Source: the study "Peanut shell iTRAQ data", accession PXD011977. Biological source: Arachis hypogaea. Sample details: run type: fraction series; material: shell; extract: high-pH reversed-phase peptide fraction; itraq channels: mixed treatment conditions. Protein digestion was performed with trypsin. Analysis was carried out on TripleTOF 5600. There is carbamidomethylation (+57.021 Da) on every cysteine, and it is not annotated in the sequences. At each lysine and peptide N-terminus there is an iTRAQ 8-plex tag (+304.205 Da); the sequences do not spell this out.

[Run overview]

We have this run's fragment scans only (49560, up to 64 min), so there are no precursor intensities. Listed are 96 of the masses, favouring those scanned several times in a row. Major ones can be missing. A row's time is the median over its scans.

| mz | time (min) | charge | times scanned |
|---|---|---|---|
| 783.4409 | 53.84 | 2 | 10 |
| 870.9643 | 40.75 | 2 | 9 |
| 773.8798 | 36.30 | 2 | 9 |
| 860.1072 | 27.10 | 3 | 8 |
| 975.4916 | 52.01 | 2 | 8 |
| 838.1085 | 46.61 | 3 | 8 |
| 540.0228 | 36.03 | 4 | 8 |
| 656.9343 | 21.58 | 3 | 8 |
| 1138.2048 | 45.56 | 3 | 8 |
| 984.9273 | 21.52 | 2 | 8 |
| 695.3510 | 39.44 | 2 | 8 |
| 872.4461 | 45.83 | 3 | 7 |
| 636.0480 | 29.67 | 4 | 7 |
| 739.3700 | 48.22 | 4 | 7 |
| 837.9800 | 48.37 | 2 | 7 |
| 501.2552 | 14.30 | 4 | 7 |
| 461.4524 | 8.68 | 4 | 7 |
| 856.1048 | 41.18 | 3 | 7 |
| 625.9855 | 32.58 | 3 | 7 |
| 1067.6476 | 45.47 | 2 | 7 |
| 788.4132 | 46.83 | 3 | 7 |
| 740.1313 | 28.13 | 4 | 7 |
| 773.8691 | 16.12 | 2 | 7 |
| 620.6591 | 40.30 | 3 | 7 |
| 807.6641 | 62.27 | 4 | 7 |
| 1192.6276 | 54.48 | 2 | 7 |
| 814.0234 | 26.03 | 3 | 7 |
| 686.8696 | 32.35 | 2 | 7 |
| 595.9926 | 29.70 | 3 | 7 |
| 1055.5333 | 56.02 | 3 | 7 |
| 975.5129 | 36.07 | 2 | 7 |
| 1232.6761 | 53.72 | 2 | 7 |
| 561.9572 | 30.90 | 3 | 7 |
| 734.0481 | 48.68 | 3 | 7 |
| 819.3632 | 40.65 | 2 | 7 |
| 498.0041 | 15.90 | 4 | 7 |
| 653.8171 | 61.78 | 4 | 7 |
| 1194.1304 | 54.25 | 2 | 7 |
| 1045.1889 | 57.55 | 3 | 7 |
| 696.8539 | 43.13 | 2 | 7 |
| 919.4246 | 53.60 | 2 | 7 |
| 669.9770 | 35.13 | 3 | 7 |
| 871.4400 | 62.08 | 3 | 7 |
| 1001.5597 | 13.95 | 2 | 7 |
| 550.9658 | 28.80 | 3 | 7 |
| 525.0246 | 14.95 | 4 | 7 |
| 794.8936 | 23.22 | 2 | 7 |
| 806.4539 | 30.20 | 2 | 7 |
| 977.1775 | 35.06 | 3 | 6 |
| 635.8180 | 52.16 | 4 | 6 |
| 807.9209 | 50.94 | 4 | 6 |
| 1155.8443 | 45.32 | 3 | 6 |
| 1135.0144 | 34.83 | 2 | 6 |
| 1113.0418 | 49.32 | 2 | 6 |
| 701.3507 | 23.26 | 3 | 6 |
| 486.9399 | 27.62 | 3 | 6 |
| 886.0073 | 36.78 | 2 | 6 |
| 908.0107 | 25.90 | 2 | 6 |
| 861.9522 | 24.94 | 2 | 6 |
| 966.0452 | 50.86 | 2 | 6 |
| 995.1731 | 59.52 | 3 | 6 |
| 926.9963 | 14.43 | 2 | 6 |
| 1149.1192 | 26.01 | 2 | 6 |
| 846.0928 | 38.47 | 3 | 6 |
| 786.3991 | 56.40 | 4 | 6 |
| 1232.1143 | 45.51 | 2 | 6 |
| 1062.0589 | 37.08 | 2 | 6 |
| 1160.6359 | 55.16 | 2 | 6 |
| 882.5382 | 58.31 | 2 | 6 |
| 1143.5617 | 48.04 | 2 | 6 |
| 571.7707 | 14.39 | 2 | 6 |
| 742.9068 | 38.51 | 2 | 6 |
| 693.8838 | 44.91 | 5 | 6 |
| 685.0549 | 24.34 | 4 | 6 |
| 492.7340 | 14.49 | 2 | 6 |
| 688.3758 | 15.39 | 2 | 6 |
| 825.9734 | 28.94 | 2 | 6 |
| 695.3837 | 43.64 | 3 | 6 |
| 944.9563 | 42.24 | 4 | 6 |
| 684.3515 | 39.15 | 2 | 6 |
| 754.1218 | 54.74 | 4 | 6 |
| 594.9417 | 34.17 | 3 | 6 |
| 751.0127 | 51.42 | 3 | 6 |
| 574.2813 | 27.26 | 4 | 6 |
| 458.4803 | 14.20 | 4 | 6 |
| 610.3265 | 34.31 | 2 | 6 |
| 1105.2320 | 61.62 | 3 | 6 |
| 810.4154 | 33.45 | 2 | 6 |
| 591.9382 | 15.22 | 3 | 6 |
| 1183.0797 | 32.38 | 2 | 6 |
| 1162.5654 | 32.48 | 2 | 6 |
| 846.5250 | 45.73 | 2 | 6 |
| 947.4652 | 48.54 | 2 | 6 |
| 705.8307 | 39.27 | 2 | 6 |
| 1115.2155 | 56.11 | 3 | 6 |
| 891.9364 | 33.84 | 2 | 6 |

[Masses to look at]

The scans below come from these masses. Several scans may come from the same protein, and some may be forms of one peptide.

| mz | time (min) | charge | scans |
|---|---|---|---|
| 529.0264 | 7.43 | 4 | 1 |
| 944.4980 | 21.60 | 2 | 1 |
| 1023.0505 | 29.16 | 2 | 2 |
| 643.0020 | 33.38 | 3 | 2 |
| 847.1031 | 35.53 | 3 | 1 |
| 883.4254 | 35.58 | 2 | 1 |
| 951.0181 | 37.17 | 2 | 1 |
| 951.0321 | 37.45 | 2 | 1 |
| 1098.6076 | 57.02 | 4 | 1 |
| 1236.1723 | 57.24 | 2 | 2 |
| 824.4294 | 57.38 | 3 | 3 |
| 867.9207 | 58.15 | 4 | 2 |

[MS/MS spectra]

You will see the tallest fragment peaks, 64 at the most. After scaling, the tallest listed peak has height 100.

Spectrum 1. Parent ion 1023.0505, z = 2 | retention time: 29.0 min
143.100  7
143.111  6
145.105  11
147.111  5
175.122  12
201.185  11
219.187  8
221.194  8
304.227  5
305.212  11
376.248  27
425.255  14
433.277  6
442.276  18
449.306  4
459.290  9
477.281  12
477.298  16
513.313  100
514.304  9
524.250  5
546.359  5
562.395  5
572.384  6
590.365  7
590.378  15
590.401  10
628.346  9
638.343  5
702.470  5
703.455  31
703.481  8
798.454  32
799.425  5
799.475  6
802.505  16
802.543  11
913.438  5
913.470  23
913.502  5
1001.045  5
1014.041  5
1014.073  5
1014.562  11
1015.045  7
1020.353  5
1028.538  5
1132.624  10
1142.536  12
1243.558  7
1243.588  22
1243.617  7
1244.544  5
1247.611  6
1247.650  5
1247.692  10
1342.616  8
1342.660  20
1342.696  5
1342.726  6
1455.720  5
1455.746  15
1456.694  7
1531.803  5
Ion assignments: 175.122 is y1, 442.276 is y4, 513.313 is y5, 628.346 is y6, 798.454 is y8, 913.470 is y9, 1142.536 is y11, 1243.588 is y12, 1342.660 is y13, 1455.746 is y14, 376.248 is b1, 477.298 is b2, 590.378 is b3, 703.455 is b4, 802.543 is b5, 1132.624 is b8, 1247.692 is b9, 425.255 is y4-17, 459.290 is b2-18, 572.384 is b3-18, 449.306 is a2, 562.395 is a3, 1014.073 is precursor-18(2+), 1014.562 is precursor-17(2+), 305.212 is tag ion
Candidates:
#1 ATILVTNDDGIDAPGLR (confidence 99%)
From: Survival protein SurE-like phosphatase/nucleotidase domain-containing protein (Ahy_A05g024975, A0A445D7M5)

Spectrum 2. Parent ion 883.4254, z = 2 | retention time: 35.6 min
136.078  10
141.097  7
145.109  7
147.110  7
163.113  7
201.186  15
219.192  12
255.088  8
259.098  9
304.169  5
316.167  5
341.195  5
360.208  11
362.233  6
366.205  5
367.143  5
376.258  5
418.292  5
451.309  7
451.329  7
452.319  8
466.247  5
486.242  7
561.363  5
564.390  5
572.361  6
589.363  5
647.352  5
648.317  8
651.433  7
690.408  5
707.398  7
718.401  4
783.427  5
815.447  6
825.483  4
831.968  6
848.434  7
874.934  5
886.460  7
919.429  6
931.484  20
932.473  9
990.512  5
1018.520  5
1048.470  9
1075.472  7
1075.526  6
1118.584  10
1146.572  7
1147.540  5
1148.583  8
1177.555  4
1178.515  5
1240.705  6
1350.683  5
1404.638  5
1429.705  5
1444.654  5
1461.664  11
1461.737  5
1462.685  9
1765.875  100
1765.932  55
Ion assignments: 648.317 is y4, 919.429 is y7, 1048.470 is y8, 1404.638 is y11, 362.233 is b1, 589.363 is b3, 718.401 is b4, 561.363 is a3, 690.408 is a4, 874.934 is precursor-17(2+), 1765.875 is precursor, 136.078 is immonium Y
Candidates:
#1 GNLEEAAEYFYR (confidence 90%)
From: Uncharacterized protein (Ahy_A09g042988, A0A445BH91)

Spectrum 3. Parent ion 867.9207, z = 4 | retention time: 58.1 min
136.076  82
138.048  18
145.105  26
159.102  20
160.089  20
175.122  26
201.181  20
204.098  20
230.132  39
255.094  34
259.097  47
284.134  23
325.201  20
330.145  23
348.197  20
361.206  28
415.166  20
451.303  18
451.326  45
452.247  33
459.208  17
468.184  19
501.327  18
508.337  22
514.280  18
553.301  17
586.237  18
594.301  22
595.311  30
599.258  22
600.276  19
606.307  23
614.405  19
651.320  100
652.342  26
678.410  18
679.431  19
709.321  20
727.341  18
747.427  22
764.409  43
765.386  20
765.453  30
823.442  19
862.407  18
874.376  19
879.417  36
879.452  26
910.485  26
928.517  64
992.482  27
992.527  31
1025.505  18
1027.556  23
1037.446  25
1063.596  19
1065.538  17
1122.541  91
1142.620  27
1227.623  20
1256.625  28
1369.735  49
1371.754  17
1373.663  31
Ion assignments: 175.122 is y1, 594.301 is y5, 651.320 is y6, 764.409 is y7, 879.417 is y8, 992.527 is y9, 1373.663 is y12, 452.247 is b1, 678.410 is b3, 765.453 is b4, 928.517 is b5, 1027.556 is b6, 1142.620 is b7, 1256.625 is b8, 1369.735 is b9, 862.407 is y8-17, 501.327 is b2-64, 747.427 is b4-18, 910.485 is b5-18, 330.145 is internal-GGTN, 348.197 is internal-YAL, 136.076 is immonium Y
Candidates:
#1 M[+15.9949]LISYVDNLPSGDEAGLFYALDLGGTNFR (confidence 99%)
From: Phosphotransferase (Ahy_A03g014503, A0A445DXW4)

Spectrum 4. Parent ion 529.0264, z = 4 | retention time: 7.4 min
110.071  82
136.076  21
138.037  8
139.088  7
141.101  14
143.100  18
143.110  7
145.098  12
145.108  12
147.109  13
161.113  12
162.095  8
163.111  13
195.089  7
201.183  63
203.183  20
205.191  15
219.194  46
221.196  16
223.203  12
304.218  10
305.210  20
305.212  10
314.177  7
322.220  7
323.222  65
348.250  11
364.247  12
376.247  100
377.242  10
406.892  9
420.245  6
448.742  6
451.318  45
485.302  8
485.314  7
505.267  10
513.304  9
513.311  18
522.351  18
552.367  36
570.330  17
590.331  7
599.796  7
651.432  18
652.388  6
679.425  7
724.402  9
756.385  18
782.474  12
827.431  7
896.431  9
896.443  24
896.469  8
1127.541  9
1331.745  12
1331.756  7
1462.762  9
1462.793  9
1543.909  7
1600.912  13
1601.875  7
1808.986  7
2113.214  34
Ion assignments: 451.318 is y1, 522.351 is y2, 376.247 is b1, 724.402 is b4, 1127.541 is b7, 599.796 is b8(2+), 348.250 is a1, 110.071 is immonium H, 136.076 is immonium Y, 305.210 is tag ion
Candidates:
#1 AANYHEHAMYVAK (confidence 90%)
From: Vacuolar protein sorting-associated protein 11 homolog (Ahy_A02g006981, A0A445EBG8)

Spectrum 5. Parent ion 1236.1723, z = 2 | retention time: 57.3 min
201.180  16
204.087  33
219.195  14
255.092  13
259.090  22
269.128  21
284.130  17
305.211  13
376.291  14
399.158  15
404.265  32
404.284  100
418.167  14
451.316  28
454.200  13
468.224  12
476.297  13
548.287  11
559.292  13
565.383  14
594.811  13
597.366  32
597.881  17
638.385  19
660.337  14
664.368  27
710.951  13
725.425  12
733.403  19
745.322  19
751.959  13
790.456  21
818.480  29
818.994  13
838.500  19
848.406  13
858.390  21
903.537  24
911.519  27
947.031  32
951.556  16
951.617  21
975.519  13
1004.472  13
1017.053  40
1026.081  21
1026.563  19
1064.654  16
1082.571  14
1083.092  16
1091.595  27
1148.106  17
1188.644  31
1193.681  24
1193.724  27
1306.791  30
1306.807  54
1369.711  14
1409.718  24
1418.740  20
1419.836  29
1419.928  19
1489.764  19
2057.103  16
Ion assignments: 404.284 is b1, 638.385 is b3, 725.425 is b4, 838.500 is b5, 951.617 is b6, 1064.654 is b7, 1193.724 is b8, 1306.807 is b9, 1419.928 is b10, 818.480 is b12(2+), 911.519 is b14(2+), 947.031 is b15(2+), 975.519 is b16(2+), 1026.081 is b17(2+), 1091.595 is b18(2+), 1148.106 is b19(2+), 751.959 is b11-18(2+), 1017.053 is b17-18(2+), 1082.571 is b18-18(2+), 376.291 is a1, 305.211 is tag ion, 818.994 is b12(2+) 13C
Candidates:
#1 VPHSLLLEILTDEGAGTMITG (confidence 99%)
From: acetylglutamate kinase (Ahy_B08g089610, A0A444XYC4)

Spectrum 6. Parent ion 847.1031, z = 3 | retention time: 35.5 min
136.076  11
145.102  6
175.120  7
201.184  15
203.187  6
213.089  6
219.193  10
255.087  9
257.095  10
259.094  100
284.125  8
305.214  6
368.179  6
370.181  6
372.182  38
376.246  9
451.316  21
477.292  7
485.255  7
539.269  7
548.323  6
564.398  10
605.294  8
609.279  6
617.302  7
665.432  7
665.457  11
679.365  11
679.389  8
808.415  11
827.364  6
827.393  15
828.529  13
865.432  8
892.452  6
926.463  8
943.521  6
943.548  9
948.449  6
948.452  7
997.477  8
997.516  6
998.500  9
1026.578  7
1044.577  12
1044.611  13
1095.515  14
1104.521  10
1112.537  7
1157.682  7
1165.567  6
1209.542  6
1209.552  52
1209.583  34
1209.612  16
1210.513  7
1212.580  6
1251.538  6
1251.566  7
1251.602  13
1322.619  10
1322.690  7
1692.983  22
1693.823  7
Ion assignments: 451.316 is y1, 564.398 is y2, 665.457 is y3, 828.529 is y4, 943.548 is y5, 1044.577 is y6, 1157.682 is y7, 679.389 is y9(2+), 376.246 is b1, 477.292 is b2, 548.323 is b3, 679.365 is b4, 808.415 is b5, 865.432 is b6, 1095.515 is b8, 1026.578 is y6-18, 948.452 is b7-18, 1251.566 is b10-18, 1693.823 is b14-18, 136.076 is immonium Y, 305.214 is tag ion
Candidates:
#1 ATAMEGTESSLITDYTLK (confidence 99%)
From: Malic enzyme (Ahy_A09g046418, A0A445BPR5)

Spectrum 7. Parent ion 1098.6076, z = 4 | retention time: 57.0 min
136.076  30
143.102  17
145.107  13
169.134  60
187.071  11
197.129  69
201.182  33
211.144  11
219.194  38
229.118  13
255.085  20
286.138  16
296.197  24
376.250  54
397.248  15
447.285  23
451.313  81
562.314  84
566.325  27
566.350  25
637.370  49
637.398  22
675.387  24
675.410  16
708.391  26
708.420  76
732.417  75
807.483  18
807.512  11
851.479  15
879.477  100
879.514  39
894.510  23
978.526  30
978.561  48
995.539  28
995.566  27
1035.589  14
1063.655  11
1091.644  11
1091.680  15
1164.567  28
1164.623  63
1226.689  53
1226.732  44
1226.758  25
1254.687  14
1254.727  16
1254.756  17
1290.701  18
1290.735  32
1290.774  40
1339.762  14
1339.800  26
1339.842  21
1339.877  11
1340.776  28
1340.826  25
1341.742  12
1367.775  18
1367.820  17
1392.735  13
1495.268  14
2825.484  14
Ion assignments: 451.313 is y1, 566.350 is y2, 637.370 is y3, 708.420 is y4, 807.483 is y5, 894.510 is y6, 995.566 is y7, 1290.774 is y10, 376.250 is b1, 447.285 is b2, 562.314 is b3, 675.387 is b4, 732.417 is b5, 879.477 is b6, 978.561 is b7, 1035.589 is b8, 1164.623 is b9, 1392.735 is b11, 2825.484 is b25, 978.526 is y7-17, 169.134 is internal-PV-28, 187.071 is internal-AD, 197.129 is internal-PV, 211.144 is internal-PL, 229.118 is internal-DL, 286.138 is internal-DLG, 296.197 is internal-PVV, 397.248 is internal-PSVL, 136.076 is immonium Y
Candidates:
#1 AADLGFVGEVEQVDPSVLRPLIASGYIPVVTSVAADK (confidence 99%)
From: acetylglutamate kinase (Ahy_B08g089610, A0A444XYC4)

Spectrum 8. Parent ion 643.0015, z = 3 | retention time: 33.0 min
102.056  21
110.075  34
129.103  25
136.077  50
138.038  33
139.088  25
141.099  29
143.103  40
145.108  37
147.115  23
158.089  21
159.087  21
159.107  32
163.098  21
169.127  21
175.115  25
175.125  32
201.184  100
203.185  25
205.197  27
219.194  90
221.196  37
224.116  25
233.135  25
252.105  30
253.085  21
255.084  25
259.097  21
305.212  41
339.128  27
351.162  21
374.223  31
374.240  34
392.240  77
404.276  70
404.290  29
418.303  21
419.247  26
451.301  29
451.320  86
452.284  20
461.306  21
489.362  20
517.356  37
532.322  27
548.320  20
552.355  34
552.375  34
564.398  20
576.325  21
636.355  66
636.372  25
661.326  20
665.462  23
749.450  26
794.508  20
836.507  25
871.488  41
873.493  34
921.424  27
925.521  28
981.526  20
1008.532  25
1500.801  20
Ion assignments: 175.115 is y1, 921.424 is y7, 392.240 is b1, 636.372 is b3, 749.450 is b4, 158.089 is y1-17, 661.326 is y5-17, 873.493 is b6-18, 461.306 is a2, 102.056 is immonium E, 305.212 is tag ion
Candidates:
#1 SPFLAADNENFLER (confidence 90%)
From: Angiotensin-converting enzyme 2 (Ahy_B06g080352, A0A444YHU9)

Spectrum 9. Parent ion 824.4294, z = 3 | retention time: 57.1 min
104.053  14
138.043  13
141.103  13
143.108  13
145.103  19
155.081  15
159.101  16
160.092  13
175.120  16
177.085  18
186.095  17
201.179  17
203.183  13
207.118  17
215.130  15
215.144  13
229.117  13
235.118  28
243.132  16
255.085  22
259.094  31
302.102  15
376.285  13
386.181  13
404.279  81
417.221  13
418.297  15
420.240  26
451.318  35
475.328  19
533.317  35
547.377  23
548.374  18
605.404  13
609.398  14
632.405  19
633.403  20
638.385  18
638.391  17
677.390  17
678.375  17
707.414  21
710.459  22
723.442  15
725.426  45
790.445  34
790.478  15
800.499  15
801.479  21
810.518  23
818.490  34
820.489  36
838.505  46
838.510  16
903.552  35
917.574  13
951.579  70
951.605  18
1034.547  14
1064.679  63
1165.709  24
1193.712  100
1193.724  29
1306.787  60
Same neutral mass as scan 5, at another charge and at about the same time. Recurring here: that scan's b1, b3, b4, b5, b6, b8, b9 and b12(2+).
Ion assignments: 177.085 is y2, 1034.547 is y20(2+), 404.279 is b1, 638.391 is b3, 725.426 is b4, 838.510 is b5, 951.605 is b6, 1064.679 is b7, 1193.724 is b8, 1306.787 is b9, 710.459 is b10(2+), 818.490 is b12(2+), 707.414 is b4-18, 820.489 is b5-18, 376.285 is a1, 810.518 is a5, 302.102 is internal-DEG, 104.053 is immonium M
Candidates:
#1 VPHSLLLEILTDEGAGTMITG (confidence 99%)
From: acetylglutamate kinase (Ahy_B08g089610, A0A444XYC4)

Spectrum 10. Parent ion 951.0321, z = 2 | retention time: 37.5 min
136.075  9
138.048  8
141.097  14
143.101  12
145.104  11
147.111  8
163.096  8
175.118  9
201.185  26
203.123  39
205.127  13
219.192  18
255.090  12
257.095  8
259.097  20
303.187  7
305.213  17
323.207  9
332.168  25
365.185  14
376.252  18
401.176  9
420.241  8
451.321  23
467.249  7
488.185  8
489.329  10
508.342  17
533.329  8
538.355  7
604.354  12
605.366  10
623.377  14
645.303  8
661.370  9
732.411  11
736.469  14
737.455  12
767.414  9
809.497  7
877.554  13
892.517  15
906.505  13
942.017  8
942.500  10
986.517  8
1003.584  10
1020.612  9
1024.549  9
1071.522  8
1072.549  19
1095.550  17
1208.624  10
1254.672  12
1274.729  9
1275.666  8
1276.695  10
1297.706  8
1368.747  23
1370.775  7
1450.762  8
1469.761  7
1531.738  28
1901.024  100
Ion assignments: 451.321 is y1, 877.554 is y5, 1297.706 is y8, 376.252 is b1, 489.329 is b2, 604.354 is b3, 732.411 is b4, 1095.550 is b7, 1208.624 is b8, 1450.762 is b10, 942.017 is precursor-18(2+), 136.075 is immonium Y, 305.213 is tag ion, 605.366 is b3 13C
Candidates:
#1 ALDQYEALLEK (confidence 99%)
From: Structural maintenance of chromosomes protein (Ahy_B02g058606, A0A445AEY8)

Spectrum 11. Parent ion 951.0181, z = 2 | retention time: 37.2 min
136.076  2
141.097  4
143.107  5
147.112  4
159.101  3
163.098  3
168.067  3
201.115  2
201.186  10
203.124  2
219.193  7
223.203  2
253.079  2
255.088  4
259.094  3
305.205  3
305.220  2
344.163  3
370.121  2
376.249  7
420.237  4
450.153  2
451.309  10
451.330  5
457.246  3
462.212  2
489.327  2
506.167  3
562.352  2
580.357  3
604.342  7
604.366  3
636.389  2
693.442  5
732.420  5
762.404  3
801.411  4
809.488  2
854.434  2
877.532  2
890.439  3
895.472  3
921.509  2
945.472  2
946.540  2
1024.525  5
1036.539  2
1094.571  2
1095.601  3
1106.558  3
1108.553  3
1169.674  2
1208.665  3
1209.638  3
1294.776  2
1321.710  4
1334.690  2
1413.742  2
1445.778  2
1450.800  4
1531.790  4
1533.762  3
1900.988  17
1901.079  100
The same precursor as scan 10 and at about the same time. Shared peaks include that scan's b1, b2, b3, b4 and y1.
Ion assignments: 451.309 is y1, 580.357 is y2, 693.442 is y3, 877.532 is y5, 1169.674 is y7, 376.249 is b1, 489.327 is b2, 604.366 is b3, 732.420 is b4, 895.472 is b5, 1024.525 is b6, 1095.601 is b7, 1208.665 is b8, 1321.710 is b9, 1450.800 is b10, 562.352 is y2-18, 1901.079 is precursor, 136.076 is immonium Y
Candidates:
#1 ALDQYEALLEK (confidence 99%)
From: Structural maintenance of chromosomes protein (Ahy_B02g058606, A0A445AEY8)

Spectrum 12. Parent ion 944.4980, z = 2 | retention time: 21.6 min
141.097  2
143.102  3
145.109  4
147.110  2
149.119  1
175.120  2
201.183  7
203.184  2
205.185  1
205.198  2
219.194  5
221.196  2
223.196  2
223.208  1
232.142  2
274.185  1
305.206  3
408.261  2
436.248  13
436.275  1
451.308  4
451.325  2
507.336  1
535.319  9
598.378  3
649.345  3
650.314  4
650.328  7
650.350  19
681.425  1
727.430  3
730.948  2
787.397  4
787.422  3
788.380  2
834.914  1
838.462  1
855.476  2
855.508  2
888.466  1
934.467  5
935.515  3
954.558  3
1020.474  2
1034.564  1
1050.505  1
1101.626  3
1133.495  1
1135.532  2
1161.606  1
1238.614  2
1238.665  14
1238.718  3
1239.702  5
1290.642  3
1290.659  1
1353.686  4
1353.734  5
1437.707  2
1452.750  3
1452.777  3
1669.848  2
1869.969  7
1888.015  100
Ion assignments: 451.325 is y1, 598.378 is y2, 727.430 is y3, 1239.702 is y7, 1353.734 is y8, 1452.777 is y9, 436.248 is b1, 535.319 is b2, 649.345 is b3, 1161.606 is b7, 1290.642 is b8, 1437.707 is b9, 838.462 is y4-18, 408.261 is a1, 507.336 is a2, 935.515 is precursor-18(2+), 1888.015 is precursor
Candidates:
#1 MVNHFVEEFK (confidence 99%)
From: Heat shock cognate 70 kDa protein (Ahy_B04g071773, A0A444ZLL1)

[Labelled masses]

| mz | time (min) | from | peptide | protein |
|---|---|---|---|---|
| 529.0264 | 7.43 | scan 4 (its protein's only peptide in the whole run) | AANYHEHAMYVAK | Vacuolar protein sorting-associated protein 11 homolog (A0A445EBG8) (rests on one peptide) |
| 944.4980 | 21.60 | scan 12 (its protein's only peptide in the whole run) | MVNHFVEEFK | Heat shock cognate 70 kDa protein (A0A444ZLL1) (rests on one peptide) |
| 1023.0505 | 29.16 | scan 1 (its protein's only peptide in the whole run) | ATILVTNDDGIDAPGLR | Survival protein SurE-like phosphatase/nucleotidase domain-containing protein (A0A445D7M5) (rests on one peptide) |
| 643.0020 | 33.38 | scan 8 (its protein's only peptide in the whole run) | SPFLAADNENFLER | Angiotensin-converting enzyme 2 (A0A444YHU9) (rests on one peptide) |
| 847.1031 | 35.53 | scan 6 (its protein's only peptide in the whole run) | ATAMEGTESSLITDYTLK | Malic enzyme (A0A445BPR5) (rests on one peptide) |
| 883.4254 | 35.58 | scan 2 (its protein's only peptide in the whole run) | GNLEEAAEYFYR | Uncharacterized protein (A0A445BH91) (rests on one peptide) |
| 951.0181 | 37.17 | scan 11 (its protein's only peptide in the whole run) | ALDQYEALLEK | Structural maintenance of chromosomes protein (A0A445AEY8) (rests on one peptide) |
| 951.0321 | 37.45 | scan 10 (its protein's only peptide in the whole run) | ALDQYEALLEK | Structural maintenance of chromosomes protein (A0A445AEY8) (rests on one peptide) |
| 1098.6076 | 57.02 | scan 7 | AADLGFVGEVEQVDPSVLRPLIASGYIPVVTSVAADK | acetylglutamate kinase (A0A444XYC4) |
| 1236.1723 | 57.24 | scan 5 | VPHSLLLEILTDEGAGTMITG | acetylglutamate kinase (A0A444XYC4) |
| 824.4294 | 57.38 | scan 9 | VPHSLLLEILTDEGAGTMITG | acetylglutamate kinase (A0A444XYC4) |
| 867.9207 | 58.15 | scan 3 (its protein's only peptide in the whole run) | M[+15.9949]LISYVDNLPSGDEAGLFYALDLGGTNFR | Phosphotransferase (A0A445DXW4) (rests on one peptide) |

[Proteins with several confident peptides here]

- Scans 5, 7 and 9: 2 peptides of acetylglutamate kinase (Ahy_B08g089610, A0A444XYC4). These scans cover residues 200-236 and 327-347 of its 347 residues.